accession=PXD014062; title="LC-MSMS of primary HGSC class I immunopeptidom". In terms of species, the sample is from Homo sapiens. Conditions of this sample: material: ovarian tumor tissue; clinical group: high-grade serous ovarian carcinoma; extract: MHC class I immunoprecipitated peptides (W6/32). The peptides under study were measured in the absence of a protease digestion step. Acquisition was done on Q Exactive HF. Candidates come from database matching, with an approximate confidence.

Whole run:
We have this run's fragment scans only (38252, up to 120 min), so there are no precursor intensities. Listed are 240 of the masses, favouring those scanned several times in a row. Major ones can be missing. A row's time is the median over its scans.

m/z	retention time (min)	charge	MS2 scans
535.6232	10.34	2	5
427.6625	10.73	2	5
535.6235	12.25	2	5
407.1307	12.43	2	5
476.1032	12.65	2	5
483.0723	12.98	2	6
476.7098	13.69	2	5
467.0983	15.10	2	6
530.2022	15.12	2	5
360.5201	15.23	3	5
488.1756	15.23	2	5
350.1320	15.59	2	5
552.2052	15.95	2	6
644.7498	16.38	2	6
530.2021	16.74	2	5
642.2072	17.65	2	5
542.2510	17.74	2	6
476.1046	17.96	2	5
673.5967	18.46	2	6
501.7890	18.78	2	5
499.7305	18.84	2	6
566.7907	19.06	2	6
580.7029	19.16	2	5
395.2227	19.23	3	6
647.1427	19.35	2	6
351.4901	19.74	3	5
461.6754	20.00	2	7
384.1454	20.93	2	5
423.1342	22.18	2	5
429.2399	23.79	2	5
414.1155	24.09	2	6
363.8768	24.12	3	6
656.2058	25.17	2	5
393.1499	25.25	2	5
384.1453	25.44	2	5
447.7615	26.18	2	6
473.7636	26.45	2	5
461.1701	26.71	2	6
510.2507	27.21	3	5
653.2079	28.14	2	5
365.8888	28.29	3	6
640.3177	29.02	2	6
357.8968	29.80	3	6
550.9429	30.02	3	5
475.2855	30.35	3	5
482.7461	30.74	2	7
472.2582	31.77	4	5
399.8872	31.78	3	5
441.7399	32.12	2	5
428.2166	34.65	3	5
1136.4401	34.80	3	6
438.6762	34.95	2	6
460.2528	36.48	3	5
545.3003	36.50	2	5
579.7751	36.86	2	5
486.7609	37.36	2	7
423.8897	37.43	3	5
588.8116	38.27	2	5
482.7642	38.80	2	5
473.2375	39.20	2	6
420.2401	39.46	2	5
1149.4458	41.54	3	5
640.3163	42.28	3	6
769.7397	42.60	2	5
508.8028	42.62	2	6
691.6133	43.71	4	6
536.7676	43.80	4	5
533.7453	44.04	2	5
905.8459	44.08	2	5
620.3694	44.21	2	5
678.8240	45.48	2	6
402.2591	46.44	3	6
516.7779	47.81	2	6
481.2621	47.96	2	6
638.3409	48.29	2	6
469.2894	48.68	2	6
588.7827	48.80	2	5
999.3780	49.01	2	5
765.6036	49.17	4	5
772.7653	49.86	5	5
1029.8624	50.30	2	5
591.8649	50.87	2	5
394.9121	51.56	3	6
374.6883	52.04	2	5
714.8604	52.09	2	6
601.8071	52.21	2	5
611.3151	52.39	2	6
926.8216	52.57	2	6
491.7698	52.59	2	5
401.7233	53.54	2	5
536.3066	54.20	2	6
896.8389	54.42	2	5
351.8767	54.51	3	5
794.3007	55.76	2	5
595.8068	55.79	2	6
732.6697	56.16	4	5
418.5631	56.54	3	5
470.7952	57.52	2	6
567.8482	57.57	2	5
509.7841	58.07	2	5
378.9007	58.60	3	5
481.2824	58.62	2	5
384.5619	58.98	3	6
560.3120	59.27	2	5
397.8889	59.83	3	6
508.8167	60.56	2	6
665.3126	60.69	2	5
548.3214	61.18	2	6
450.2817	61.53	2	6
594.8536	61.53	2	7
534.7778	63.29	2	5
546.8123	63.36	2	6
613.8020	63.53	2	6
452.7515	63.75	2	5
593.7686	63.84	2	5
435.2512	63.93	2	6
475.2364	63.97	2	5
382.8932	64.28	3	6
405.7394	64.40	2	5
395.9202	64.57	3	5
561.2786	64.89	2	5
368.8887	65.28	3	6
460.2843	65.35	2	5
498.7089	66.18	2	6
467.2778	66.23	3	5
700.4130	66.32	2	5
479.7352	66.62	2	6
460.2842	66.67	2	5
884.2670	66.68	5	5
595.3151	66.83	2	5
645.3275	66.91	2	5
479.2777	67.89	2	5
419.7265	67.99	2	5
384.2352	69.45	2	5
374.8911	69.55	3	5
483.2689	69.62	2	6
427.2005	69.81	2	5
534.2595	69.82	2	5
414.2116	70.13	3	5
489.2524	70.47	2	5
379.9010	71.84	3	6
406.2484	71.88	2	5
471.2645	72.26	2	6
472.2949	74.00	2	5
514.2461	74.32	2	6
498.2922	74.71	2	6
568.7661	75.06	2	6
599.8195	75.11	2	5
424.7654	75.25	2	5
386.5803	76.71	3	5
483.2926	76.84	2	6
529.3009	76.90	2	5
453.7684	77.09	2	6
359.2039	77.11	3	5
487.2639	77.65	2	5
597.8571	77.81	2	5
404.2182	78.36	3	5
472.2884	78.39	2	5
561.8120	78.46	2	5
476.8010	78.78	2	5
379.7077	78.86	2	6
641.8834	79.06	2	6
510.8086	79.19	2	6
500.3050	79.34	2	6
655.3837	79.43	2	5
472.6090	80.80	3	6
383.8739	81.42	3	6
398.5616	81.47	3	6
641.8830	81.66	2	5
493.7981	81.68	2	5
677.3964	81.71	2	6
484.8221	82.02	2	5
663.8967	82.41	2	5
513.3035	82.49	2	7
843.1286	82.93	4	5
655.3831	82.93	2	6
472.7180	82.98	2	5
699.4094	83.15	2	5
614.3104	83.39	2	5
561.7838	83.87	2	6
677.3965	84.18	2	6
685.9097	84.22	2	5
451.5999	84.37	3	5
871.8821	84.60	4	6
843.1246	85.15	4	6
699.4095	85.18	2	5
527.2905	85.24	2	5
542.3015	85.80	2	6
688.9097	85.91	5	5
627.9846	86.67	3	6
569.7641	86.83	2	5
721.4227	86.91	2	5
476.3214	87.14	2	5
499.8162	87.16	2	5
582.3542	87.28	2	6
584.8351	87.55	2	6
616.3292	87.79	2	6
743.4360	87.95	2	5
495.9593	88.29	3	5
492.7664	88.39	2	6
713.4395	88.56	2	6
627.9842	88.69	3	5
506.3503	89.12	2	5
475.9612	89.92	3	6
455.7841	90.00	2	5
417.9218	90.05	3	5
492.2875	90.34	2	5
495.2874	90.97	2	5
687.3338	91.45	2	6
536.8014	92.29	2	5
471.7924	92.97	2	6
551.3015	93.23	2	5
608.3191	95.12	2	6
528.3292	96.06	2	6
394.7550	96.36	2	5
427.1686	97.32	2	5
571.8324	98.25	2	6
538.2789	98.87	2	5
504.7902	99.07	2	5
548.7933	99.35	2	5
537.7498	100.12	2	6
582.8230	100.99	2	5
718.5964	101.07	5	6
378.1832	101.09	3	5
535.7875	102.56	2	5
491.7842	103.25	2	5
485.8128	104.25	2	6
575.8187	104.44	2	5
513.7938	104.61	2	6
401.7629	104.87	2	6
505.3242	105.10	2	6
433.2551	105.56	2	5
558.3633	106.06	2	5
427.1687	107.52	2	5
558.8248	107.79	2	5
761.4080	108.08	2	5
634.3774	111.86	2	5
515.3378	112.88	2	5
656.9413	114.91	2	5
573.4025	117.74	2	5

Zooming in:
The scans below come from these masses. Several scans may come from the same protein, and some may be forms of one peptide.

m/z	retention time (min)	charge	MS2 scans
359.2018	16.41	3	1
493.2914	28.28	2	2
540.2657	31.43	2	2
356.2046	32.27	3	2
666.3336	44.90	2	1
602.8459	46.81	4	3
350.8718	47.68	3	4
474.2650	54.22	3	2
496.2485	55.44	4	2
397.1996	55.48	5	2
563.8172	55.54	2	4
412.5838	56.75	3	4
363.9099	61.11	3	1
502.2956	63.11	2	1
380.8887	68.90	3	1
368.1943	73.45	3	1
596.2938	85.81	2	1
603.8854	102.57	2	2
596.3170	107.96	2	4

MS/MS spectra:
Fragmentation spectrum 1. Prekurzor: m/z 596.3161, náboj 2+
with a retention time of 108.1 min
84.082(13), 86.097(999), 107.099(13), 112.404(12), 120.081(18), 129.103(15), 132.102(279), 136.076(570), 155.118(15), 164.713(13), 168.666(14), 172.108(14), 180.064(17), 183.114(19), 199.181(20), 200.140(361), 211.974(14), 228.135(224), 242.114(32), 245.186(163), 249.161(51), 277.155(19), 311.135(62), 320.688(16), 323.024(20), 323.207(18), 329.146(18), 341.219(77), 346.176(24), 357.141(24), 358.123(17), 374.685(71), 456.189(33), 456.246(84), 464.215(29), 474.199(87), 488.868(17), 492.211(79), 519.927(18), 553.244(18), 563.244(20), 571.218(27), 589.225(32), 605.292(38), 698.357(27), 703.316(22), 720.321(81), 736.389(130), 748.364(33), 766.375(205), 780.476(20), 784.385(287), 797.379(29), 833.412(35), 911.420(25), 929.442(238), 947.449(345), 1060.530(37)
Ion assignments: 86.097 -> L/I immonium, 136.076 -> Y immonium, 200.140 -> a2, 947.449 -> b9, 784.385 -> b8, 132.102 -> y1, 929.442 -> b9-H2O, 228.135 -> b2, 766.375 -> b8-H2O, 245.186 -> y2, 736.389 -> y7, 456.246 -> b4, 492.211 -> int. PGSSY, 341.219 -> b3, 249.161 -> int. YL-CO, 605.292 -> int. PGSSYL, 1060.530 -> b10, 833.412 -> y8-H2O, 242.114 -> int. PGS, 357.141 -> int. DPGS, 277.155 -> int. YL, 323.207 -> b3-H2O, 329.146 -> int. PGSS
Candidates:
1) NLLDPGSSYLL	0.99
Source protein: PRKC apoptosis WT1 regulator protein (PAWR, Q96IZ0)

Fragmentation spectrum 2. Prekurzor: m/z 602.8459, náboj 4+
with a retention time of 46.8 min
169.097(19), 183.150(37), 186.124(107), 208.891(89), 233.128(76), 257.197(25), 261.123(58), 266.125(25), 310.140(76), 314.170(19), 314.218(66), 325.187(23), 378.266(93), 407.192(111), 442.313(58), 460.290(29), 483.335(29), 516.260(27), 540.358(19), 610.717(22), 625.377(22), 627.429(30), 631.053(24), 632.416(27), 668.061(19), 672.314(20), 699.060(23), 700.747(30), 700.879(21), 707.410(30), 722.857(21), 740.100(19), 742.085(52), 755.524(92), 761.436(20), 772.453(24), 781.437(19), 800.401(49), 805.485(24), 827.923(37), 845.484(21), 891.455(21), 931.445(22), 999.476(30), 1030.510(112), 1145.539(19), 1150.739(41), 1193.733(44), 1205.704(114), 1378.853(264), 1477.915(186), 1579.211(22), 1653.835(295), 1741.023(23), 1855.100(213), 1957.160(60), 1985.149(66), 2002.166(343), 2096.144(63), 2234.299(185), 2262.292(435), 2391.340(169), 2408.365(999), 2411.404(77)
Ion assignments: 2408.365 -> precursor, 2262.292 -> b20, 2002.166 -> b18, 1653.835 -> y14, 1378.853 -> b13, 1477.915 -> b14, 2234.299 -> a20, 1030.510 -> y8, 407.192 -> y3, 186.124 -> b2, 378.266 -> b7 2+, 755.524 -> b7, 233.128 -> int. PY-CO, 310.140 -> y2, 314.218 -> b3, 1985.149 -> b18-NH3, 442.313 -> b4, 261.123 -> int. PY, 800.401 -> y6, 1150.739 -> b11, 627.429 -> b6, 483.335 -> b9 2+, 460.290 -> b13 3+, 632.416 -> b12 2+, 266.125 -> int. HQ, 257.197 -> int. KK, 325.187 -> int. PLN, 699.060 -> y18 3+, 625.377 -> b17 3+, 931.445 -> y7, 672.314 -> y5, 169.097 -> b2-NH3, 540.358 -> b10 2+, 668.061 -> b18 3+, 1145.539 -> y9
Candidates:
1) GKKKGKKPLNALDVMKHQPYQ	0.99
Source protein: Synaptopodin-2 (SYNPO2, Q9UMS6)

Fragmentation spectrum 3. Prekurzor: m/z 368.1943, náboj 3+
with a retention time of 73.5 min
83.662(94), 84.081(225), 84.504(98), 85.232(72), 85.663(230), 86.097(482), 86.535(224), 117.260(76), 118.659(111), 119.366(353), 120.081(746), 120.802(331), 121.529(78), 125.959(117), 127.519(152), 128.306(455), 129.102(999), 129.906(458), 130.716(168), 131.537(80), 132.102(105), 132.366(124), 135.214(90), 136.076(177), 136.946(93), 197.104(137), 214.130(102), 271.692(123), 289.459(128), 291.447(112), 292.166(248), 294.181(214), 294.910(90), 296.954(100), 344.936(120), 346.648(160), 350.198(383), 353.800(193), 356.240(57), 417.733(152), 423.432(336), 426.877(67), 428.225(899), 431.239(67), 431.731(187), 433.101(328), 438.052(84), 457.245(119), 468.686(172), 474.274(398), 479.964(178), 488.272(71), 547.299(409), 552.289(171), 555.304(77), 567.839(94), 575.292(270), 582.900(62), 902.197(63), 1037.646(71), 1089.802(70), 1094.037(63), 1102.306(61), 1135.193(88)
Ion assignments: 428.225 -> b4, 120.081 -> F immonium, 547.299 -> a5, 575.292 -> b5, 84.081 -> K-NH3 immonium, 294.181 -> y2, 136.076 -> Y immonium, 197.104 -> b2-NH3, 457.245 -> y3, 214.130 -> b2
Candidates:
1) GRVDFAYKF	0.99
Source protein: Polyhomeotic-like protein 2 (PHC2, Q8IXK0)

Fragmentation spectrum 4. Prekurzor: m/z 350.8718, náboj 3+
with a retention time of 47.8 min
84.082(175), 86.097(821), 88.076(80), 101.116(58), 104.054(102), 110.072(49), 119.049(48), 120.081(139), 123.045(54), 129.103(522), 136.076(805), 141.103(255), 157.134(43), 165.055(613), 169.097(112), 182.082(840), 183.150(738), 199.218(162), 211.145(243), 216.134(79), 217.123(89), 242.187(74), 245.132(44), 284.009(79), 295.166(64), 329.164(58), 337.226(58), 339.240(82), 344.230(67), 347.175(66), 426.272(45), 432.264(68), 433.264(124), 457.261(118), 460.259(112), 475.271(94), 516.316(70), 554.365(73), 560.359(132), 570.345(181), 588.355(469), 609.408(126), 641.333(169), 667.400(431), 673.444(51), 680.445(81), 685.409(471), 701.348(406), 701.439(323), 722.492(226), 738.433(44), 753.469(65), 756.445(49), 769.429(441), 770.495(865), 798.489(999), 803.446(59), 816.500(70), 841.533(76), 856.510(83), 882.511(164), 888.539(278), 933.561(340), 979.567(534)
Ion assignments: 182.082 -> y1, 86.097 -> L/I immonium, 136.076 -> Y immonium, 979.567 -> y8, 685.409 -> int. PLKSKM, 769.429 -> y6, 141.103 -> a2, 84.082 -> K-NH3 immonium, 641.333 -> y5, 882.511 -> y7, 460.259 -> int. SKMI, 169.097 -> b2, 104.054 -> M immonium, 475.271 -> int. KSKM, 339.240 -> int. PLK, 554.365 -> int. PLKSK, 344.230 -> int. KSK, 347.175 -> int. SKM, 295.166 -> y2, 329.164 -> int. SKM-H2O, 756.445 -> b7, 426.272 -> int. PLKS, 738.433 -> b7-H2O
Candidates:
1) APLKSKMIY	0.99
Source protein: Cofilin-1 (CFL1, P23528) (or a close relative)

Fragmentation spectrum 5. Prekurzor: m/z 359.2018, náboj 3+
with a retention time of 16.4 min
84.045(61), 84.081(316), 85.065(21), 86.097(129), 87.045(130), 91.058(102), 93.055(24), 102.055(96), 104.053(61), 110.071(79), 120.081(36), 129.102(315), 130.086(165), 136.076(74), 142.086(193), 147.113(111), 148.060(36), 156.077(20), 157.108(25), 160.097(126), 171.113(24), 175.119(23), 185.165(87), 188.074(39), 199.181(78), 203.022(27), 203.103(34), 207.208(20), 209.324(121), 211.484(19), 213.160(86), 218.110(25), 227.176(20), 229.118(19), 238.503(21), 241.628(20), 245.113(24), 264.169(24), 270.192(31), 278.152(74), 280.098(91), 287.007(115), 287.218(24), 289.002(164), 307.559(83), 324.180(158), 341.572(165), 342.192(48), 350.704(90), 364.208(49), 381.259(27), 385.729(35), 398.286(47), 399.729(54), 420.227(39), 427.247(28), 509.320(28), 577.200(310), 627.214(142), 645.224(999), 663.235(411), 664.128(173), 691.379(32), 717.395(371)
Ion assignments: 84.081 -> K-NH3 immonium, 129.102 -> y1-H2O, 130.086 -> y1-NH3, 86.097 -> L/I immonium, 147.113 -> y1, 102.055 -> E immonium, 278.152 -> y2, 104.053 -> M immonium, 84.045 -> E-H2O immonium, 399.729 -> b7 2+, 364.208 -> b6 2+, 398.286 -> b3, 420.227 -> y4, 270.192 -> b2, 509.320 -> b4-H2O, 381.259 -> b3-NH3, 264.169 -> b4 2+
Candidates:
1) RLKEEAAMK	0.90
Source protein: Protein FAM162A (FAM162A, Q96A26)

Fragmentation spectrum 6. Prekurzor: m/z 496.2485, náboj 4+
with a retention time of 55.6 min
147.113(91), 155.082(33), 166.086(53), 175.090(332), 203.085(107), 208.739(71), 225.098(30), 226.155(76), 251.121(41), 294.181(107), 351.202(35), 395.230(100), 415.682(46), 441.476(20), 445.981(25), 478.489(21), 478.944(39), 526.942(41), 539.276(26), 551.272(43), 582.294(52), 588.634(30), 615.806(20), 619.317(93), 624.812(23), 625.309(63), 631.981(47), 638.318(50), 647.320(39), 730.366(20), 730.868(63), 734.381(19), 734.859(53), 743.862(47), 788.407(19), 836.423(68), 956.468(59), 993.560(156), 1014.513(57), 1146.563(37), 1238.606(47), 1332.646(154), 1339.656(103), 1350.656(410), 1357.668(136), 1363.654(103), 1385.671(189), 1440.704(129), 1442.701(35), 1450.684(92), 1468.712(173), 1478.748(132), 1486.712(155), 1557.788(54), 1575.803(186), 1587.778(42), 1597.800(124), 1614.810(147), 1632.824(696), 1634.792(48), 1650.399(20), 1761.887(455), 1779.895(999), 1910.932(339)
Ion assignments: 1779.895 -> y17, 1632.824 -> y16, 1761.887 -> y17-H2O, 1350.656 -> y13, 1910.932 -> y18, 175.090 -> a2, 1575.803 -> y15, 1332.646 -> y13-H2O, 1614.810 -> y16-H2O, 1478.748 -> y14, 294.181 -> y2, 203.085 -> b2, 1363.654 -> b14, 395.230 -> y3, 619.317 -> y5, 1450.684 -> b15, 147.113 -> y1, 226.155 -> int. PK, 730.868 -> y14-H2O 2+, 1557.788 -> y15-H2O, 582.294 -> b12 2+, 638.318 -> y12-H2O 2+, 647.320 -> y12 2+, 1146.563 -> y11, 155.082 -> int. GP, 225.098 -> int. SH, 478.489 -> y18 4+, 788.407 -> y15 2+
Candidates:
1) AMFGPKGFGRGGAESHTFK	0.99
Source protein: Cysteine-rich protein 1 (CRIP1, P50238)

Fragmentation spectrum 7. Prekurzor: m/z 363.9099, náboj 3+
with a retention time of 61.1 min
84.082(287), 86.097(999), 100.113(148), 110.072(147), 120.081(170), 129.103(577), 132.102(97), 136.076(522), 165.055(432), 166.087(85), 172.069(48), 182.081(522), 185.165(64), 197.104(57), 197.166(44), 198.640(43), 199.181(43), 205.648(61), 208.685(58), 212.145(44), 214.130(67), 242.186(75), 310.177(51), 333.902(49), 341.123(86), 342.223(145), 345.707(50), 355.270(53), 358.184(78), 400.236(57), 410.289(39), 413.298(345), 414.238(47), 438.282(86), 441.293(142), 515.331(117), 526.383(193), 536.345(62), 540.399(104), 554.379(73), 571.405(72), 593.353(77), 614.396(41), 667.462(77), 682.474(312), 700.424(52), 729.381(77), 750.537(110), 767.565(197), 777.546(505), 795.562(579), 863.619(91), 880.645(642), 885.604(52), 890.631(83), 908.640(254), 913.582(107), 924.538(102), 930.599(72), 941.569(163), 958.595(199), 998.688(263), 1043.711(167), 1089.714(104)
Ion assignments: 86.097 -> L/I immonium, 880.645 -> a8, 795.562 -> b7, 136.076 -> Y immonium, 182.081 -> y1, 777.546 -> b7-H2O, 413.298 -> a4, 682.474 -> b6, 84.082 -> K-NH3 immonium, 908.640 -> b8, 767.565 -> a7, 526.383 -> a5, 342.223 -> b3, 441.293 -> b4, 1089.714 -> precursor, 890.631 -> b8-H2O, 242.186 -> int. LK, 554.379 -> b5, 214.130 -> b2, 536.345 -> y4, 197.104 -> b2-NH3, 355.270 -> int. LKL, 212.145 -> b4-H2O 2+
Candidates:
1) GRKVLKLLY	0.99
Source protein: E3 ubiquitin-protein ligase DTX3L (DTX3L, Q8TDB6)

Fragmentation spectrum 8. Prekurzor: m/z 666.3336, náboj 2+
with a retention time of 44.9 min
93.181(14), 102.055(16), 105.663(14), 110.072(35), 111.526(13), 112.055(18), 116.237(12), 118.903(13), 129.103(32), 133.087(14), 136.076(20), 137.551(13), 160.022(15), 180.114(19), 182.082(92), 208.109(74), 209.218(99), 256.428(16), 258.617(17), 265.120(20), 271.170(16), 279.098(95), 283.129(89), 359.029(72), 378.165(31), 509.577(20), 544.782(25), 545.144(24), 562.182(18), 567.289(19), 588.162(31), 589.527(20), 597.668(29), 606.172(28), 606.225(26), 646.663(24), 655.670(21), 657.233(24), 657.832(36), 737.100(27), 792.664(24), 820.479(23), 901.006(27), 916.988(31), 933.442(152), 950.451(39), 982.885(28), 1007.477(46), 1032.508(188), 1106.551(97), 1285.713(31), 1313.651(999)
Ion assignments: 1032.508 -> b10-NH3, 933.442 -> b9-NH3, 1106.551 -> y10, 182.082 -> y1, 283.129 -> y2, 208.109 -> b2-H2O, 1007.477 -> y9, 136.076 -> Y immonium, 265.120 -> y2-H2O, 567.289 -> b11-NH3 2+, 102.055 -> E immonium
Candidates:
1) QPVGPERGEVTY	0.90
Source protein: Endoglin (ENG, P17813)

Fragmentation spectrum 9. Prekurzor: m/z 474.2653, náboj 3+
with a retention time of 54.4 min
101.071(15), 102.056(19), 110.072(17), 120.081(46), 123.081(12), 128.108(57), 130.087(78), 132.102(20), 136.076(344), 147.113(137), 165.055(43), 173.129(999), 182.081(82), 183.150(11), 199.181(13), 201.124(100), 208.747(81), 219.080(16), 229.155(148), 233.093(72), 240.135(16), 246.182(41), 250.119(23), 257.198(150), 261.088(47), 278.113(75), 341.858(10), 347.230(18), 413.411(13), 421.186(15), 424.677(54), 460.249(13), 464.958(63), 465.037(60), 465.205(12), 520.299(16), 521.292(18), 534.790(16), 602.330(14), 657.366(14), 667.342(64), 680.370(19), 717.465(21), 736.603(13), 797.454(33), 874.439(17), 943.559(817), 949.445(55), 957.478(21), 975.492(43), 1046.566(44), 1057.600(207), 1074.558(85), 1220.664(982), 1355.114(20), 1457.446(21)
Ion assignments: 173.129 -> a2, 1220.664 -> y10, 943.559 -> y8, 136.076 -> Y immonium, 1057.600 -> y9, 229.155 -> y2-NH3, 147.113 -> y1, 201.124 -> b2, 1074.558 -> b9, 130.087 -> y1-NH3, 278.113 -> int. YN, 1046.566 -> a9, 246.182 -> y2, 250.119 -> int. YN-CO, 717.465 -> y6, 102.056 -> E immonium, 347.230 -> y3, 520.299 -> y9-H2O 2+
Candidates:
1) SIYNPERTITVK	0.99
Source protein: Insulin-like growth factor 2 mRNA-binding protein 2 (IGF2BP2, Q9Y6M1)

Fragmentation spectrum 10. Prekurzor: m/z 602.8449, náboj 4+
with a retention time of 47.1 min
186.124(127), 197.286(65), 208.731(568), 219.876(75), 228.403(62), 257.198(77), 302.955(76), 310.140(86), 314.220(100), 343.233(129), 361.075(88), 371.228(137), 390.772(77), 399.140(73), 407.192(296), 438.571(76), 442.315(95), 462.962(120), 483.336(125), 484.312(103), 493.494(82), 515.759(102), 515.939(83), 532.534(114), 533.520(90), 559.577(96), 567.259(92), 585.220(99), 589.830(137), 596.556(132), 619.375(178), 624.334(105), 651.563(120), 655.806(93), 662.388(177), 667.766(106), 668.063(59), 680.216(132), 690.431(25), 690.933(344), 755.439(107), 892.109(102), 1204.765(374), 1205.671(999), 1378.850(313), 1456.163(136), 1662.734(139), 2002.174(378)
The same precursor as scan 2 and at about the same time. The peaks in common include that scan's b3, b4, b9 2+, b13, b18, b18 3+, y2 and y3.
Ion assignments: 2002.174 -> b18, 1378.850 -> b13, 407.192 -> y3, 186.124 -> b2, 483.336 -> b9 2+, 624.334 -> int. PLNALD, 515.759 -> y8 2+, 314.220 -> b3, 442.315 -> b4, 310.140 -> y2, 668.063 -> b18 3+
Candidates:
1) GKKKGKKPLNALDVMKHQPYQ	0.90
Source protein: Synaptopodin-2 (SYNPO2, Q9UMS6)

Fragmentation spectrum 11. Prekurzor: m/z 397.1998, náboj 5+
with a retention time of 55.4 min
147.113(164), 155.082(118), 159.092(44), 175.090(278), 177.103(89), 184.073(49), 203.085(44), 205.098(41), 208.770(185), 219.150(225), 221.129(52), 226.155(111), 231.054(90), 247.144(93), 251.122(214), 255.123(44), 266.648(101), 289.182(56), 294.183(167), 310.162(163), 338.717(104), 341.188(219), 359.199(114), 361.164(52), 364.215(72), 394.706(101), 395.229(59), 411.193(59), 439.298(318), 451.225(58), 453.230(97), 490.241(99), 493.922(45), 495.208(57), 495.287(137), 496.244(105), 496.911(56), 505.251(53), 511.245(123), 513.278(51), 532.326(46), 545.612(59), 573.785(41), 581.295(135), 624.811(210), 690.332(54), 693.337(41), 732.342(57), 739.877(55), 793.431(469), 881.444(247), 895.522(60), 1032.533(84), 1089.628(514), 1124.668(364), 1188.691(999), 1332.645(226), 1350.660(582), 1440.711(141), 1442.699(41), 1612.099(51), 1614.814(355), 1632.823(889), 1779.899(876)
The same neutral mass as scan 6, in a different charge state and at about the same time. Shared peaks include scan 6's b2, y1, y2, y3, y13, y16 and y17.
Ion assignments: 1632.823 -> y16, 1779.899 -> y17, 1350.660 -> y13, 1614.814 -> y16-H2O, 175.090 -> a2, 881.444 -> y17-H2O 2+, 1332.645 -> y13-H2O, 294.183 -> y2, 147.113 -> y1, 310.162 -> y5 2+, 266.648 -> y4 2+, 395.229 -> y3, 739.877 -> y14 2+, 203.085 -> b2, 573.785 -> y11 2+
Candidates:
1) AMFGPKGFGRGGAESHTFK	0.99
Source protein: Cysteine-rich protein 1 (CRIP1, P50238)

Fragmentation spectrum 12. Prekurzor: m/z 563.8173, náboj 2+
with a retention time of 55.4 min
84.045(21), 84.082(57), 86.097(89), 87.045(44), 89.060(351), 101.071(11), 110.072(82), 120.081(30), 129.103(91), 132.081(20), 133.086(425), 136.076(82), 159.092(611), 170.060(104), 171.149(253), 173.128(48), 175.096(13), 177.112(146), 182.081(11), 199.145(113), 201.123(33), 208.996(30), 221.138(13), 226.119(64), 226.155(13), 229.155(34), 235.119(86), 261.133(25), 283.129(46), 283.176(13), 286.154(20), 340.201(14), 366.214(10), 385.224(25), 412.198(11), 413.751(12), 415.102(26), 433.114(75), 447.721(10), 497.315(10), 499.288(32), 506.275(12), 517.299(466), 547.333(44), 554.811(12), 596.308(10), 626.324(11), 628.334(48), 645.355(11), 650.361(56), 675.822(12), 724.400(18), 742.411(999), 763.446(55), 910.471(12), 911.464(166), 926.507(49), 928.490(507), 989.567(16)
Ion assignments: 742.411 -> y7, 159.092 -> W immonium, 928.490 -> y8, 517.299 -> y5, 171.149 -> a2, 911.464 -> y8-NH3, 199.145 -> b2, 129.103 -> y1-H2O, 226.119 -> int. PQ, 84.082 -> K-NH3 immonium, 628.334 -> y6-NH3, 499.288 -> y5-H2O, 385.224 -> b3, 84.045 -> Q-NH3 immonium, 286.154 -> int. VW, 724.400 -> y7-H2O, 554.811 -> precursor-H2O 2+, 910.471 -> y8-H2O, 412.198 -> int. WPQ, 645.355 -> y6, 101.071 -> Q immonium, 596.308 -> int. PQPATT
Candidates:
1) VVWPQPATTK	0.90
Source protein: Homeodomain-interacting protein kinase 3 (HIPK3, Q9H422)

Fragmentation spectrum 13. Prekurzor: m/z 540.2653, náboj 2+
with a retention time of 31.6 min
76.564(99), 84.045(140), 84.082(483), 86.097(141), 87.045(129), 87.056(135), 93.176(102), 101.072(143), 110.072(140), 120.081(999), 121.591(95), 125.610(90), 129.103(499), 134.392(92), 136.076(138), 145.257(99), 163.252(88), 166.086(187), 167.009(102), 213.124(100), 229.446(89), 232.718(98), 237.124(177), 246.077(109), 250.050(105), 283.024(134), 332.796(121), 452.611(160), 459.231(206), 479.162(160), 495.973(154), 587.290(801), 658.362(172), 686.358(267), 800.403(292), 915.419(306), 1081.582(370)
Ion assignments: 120.081 -> F immonium, 587.290 -> b5, 800.403 -> b7, 686.358 -> b6, 459.231 -> b4, 166.086 -> y1, 658.362 -> a6, 101.072 -> Q immonium, 84.045 -> Q-NH3 immonium, 87.056 -> N immonium
Candidates:
1) SRSQQVNNF	0.99
Source protein: Ran-binding protein 9 (RANBP9, Q96S59)

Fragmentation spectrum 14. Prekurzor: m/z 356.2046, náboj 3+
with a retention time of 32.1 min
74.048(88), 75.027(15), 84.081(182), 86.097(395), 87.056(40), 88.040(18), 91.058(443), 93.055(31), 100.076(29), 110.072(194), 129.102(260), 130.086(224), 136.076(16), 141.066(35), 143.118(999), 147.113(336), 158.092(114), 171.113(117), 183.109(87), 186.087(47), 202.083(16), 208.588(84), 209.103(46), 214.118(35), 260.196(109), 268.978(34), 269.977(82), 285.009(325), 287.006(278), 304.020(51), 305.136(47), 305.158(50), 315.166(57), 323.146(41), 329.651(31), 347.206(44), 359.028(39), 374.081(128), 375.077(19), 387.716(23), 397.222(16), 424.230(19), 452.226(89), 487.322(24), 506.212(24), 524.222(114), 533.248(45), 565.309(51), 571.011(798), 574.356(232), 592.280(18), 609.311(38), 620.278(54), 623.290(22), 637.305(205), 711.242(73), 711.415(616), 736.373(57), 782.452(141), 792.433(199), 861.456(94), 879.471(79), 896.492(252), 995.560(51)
Ion assignments: 143.118 -> a2, 711.415 -> y6, 86.097 -> L/I immonium, 147.113 -> y1, 129.102 -> y1-H2O, 896.492 -> y8, 574.356 -> y5, 130.086 -> y1-NH3, 110.072 -> H immonium, 84.081 -> K-NH3 immonium, 782.452 -> y7, 171.113 -> b2, 158.092 -> int. NA-CO, 260.196 -> y2, 452.226 -> int. HSNI, 879.471 -> y8-NH3, 315.166 -> int. SNI, 995.560 -> y9, 186.087 -> int. NA, 209.103 -> int. AH, 347.206 -> y6-H2O 2+, 323.146 -> int. NAH, 87.056 -> N immonium, 214.118 -> int. VN, 487.322 -> y4, 202.083 -> int. SN
Candidates:
1) AVNAHSNILK	0.99
Source protein: MICOS complex subunit MIC60 (IMMT, Q16891)

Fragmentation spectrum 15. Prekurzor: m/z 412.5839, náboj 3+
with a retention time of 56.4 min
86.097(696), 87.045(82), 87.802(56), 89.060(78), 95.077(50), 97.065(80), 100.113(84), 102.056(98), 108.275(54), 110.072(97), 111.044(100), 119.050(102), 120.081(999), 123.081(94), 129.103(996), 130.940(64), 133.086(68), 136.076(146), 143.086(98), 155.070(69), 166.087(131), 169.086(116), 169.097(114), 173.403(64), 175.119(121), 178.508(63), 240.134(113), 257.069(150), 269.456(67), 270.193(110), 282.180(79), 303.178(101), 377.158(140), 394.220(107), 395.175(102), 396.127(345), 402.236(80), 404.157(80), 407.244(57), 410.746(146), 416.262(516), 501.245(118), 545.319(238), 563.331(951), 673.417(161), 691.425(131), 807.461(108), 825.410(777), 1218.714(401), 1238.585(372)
Ion assignments: 120.081 -> F immonium, 563.331 -> y4, 86.097 -> L/I immonium, 416.262 -> y3, 545.319 -> b4, 673.417 -> b5, 410.746 -> b6 2+, 691.425 -> y5, 175.119 -> y1, 270.193 -> b2, 303.178 -> y2, 402.236 -> b6-NH3 2+
Candidates:
1) RIFQKFLQR	0.99
Source protein: Unconventional myosin-Ie (MYO1E, Q12965)

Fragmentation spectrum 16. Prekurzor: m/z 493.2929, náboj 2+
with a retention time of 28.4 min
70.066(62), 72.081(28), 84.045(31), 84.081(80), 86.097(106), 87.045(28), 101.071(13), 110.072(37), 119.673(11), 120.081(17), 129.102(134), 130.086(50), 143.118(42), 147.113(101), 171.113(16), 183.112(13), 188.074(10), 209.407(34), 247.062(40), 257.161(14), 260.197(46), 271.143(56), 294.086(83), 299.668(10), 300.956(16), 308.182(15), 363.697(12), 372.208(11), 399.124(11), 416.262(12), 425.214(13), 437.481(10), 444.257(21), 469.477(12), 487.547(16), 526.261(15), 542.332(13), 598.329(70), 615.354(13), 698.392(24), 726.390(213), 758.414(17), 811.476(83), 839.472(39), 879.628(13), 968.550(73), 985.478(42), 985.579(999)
Ion assignments: 985.579 -> precursor, 726.390 -> b7, 129.102 -> y1-H2O, 86.097 -> L/I immonium, 147.113 -> y1, 811.476 -> a8, 84.081 -> K-NH3 immonium, 598.329 -> b6, 70.066 -> P immonium, 130.086 -> y1-NH3, 260.197 -> y2, 839.472 -> b8, 84.045 -> Q-NH3 immonium, 698.392 -> a7, 444.257 -> b4, 101.071 -> Q immonium, 542.332 -> y5, 363.697 -> b7 2+, 416.262 -> a4, 299.668 -> b6 2+
Candidates:
1) RLSSPGQLK	0.95
Source protein: Homeobox protein BarH-like 2 (BARX2, Q9UMQ3)

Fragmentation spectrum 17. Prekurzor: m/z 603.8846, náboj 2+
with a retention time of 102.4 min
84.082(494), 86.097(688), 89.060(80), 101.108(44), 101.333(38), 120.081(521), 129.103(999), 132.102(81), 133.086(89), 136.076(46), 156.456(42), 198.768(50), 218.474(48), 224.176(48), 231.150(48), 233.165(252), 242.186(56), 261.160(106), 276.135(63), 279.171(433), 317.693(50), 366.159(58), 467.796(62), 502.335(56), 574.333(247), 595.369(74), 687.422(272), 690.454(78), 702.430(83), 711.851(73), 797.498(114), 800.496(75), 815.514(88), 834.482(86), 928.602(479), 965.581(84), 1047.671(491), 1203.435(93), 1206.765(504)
Ion assignments: 86.097 -> L/I immonium, 120.081 -> F immonium, 1206.765 -> precursor, 84.082 -> K-NH3 immonium, 928.602 -> b8, 279.171 -> y2, 574.333 -> b5, 797.498 -> b7-H2O, 261.160 -> y2-H2O, 815.514 -> b7, 965.581 -> y8, 702.430 -> b6, 132.102 -> y1, 690.454 -> y6, 595.369 -> precursor-NH3 2+, 276.135 -> int. FQ, 242.186 -> b2, 502.335 -> int. KILF, 224.176 -> b2-H2O, 101.108 -> a1
Candidates:
1) KLFQGKILFI	0.99
Source protein: Endoplasmic reticulum resident protein 27 (ERP27, Q96DN0)

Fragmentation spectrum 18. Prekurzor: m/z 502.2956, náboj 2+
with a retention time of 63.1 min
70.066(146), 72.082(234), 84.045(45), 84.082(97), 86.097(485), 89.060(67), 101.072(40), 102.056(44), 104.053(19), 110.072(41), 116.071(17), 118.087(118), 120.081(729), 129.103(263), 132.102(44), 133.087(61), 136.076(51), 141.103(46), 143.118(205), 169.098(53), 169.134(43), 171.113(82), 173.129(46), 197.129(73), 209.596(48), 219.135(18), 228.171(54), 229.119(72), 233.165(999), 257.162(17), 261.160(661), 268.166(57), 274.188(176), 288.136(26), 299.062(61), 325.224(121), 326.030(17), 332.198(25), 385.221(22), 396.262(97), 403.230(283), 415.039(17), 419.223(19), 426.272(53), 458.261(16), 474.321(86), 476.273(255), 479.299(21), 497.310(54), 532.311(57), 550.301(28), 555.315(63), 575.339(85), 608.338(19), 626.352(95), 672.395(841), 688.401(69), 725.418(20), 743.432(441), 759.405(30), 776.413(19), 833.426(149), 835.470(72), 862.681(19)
Ion assignments: 233.165 -> a2, 672.395 -> y6, 120.081 -> F immonium, 261.160 -> b2, 86.097 -> L/I immonium, 743.432 -> y7, 476.273 -> y4, 72.082 -> V immonium, 70.066 -> P immonium, 325.224 -> int. PVK, 118.087 -> y1, 84.082 -> K-NH3 immonium, 396.262 -> int. APVK, 575.339 -> y5, 197.129 -> int. PV, 229.119 -> y2-H2O, 555.315 -> int. PVKTE, 268.166 -> int. APV, 228.171 -> int. VK, 169.098 -> int. AP, 426.272 -> int. PVKT, 141.103 -> int. AP-CO, 84.045 -> E-H2O immonium, 102.056 -> E immonium, 169.134 -> int. PV-CO, 332.198 -> b3, 725.418 -> y7-H2O, 458.261 -> y4-H2O
Candidates:
1) FLAPVKTEV	0.99
Source protein: Synaptopodin-2 (SYNPO2, Q9UMS6)

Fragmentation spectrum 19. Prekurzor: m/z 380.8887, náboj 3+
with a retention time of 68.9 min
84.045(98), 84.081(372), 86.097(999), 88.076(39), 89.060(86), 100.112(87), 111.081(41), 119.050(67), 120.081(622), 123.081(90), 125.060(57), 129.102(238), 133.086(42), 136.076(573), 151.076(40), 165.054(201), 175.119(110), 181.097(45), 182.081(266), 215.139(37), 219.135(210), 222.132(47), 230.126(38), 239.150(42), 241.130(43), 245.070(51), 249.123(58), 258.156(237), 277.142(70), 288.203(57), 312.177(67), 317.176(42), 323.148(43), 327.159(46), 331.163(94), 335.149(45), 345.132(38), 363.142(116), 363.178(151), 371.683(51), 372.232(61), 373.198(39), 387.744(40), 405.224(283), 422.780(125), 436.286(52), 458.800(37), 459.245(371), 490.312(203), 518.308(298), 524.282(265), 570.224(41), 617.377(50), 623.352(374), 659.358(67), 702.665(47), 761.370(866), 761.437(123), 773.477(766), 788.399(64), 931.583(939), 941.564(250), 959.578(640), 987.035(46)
Ion assignments: 86.097 -> L/I immonium, 931.583 -> a8, 773.477 -> b6, 959.578 -> b8, 120.081 -> F immonium, 136.076 -> Y immonium, 623.352 -> y5, 518.308 -> b4, 405.224 -> b3, 182.081 -> y1, 524.282 -> y4, 941.564 -> b8-H2O, 258.156 -> b2, 490.312 -> a4, 312.177 -> y5 2+, 617.377 -> b5, 241.130 -> b2-NH3
Candidates:
1) TRFLVRVSY	0.99
Source protein: Kinesin-like protein KIF3A (KIF3A, Q9Y496)

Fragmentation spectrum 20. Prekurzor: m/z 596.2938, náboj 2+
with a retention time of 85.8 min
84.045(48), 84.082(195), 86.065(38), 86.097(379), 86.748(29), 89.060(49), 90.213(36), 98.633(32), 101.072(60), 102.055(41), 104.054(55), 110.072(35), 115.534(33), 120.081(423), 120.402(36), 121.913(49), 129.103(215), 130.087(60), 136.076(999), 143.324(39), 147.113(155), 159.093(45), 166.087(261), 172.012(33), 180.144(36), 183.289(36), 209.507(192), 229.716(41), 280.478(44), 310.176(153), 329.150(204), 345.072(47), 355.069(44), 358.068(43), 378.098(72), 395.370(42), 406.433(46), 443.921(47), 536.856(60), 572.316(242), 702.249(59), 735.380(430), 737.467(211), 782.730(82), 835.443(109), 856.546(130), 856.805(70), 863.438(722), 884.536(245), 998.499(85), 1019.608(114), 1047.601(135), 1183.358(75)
Ion assignments: 136.076 -> Y immonium, 863.438 -> b7, 735.380 -> b6, 120.081 -> F immonium, 86.097 -> L/I immonium, 166.087 -> y1, 572.316 -> b5, 329.150 -> y2, 835.443 -> a7, 101.072 -> Q immonium, 84.045 -> Q-NH3 immonium
Candidates:
1) TRNSLYQYF	0.99
Source protein: MICOS complex subunit MIC60 (IMMT, Q16891)

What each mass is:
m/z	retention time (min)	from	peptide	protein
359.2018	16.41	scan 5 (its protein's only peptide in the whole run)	RLKEEAAMK	FAM162A (rests on one peptide)
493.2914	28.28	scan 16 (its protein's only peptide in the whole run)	RLSSPGQLK	BARX2 (rests on one peptide)
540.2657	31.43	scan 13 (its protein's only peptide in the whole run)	SRSQQVNNF	RANBP9 (rests on one peptide)
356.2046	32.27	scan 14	AVNAHSNILK	IMMT
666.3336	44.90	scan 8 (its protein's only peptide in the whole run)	QPVGPERGEVTY	ENG (rests on one peptide)
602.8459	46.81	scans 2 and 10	GKKKGKKPLNALDVMKHQPYQ	SYNPO2
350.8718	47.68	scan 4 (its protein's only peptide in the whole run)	APLKSKMIY	CFL1 (or a close relative) (rests on one peptide)
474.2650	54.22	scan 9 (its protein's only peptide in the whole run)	SIYNPERTITVK	IGF2BP2 (rests on one peptide)
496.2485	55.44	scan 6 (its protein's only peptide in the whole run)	AMFGPKGFGRGGAESHTFK	CRIP1 (rests on one peptide)
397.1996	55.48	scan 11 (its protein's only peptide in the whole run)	AMFGPKGFGRGGAESHTFK	CRIP1 (rests on one peptide)
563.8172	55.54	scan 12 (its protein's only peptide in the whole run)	VVWPQPATTK	HIPK3 (rests on one peptide)
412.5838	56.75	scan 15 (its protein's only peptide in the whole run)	RIFQKFLQR	MYO1E (rests on one peptide)
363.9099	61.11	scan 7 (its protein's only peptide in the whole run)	GRKVLKLLY	DTX3L (rests on one peptide)
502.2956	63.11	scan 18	FLAPVKTEV	SYNPO2
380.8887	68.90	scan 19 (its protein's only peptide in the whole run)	TRFLVRVSY	KIF3A (rests on one peptide)
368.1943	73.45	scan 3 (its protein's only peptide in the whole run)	GRVDFAYKF	PHC2 (rests on one peptide)
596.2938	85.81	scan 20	TRNSLYQYF	IMMT
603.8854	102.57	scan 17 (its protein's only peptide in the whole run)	KLFQGKILFI	ERP27 (rests on one peptide)
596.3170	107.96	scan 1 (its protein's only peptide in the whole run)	NLLDPGSSYLL	PAWR (rests on one peptide)

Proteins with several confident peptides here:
- Scans 2, 10 and 18: 2 peptides of Synaptopodin-2 (SYNPO2, Q9UMS6). These scans cover residues 132-140 and 951-971 of its 1093 residues.
- Scans 14 and 20: 2 peptides of MICOS complex subunit MIC60 (IMMT, Q16891). These scans cover residues 248-257 and 651-659 of its 758 residues.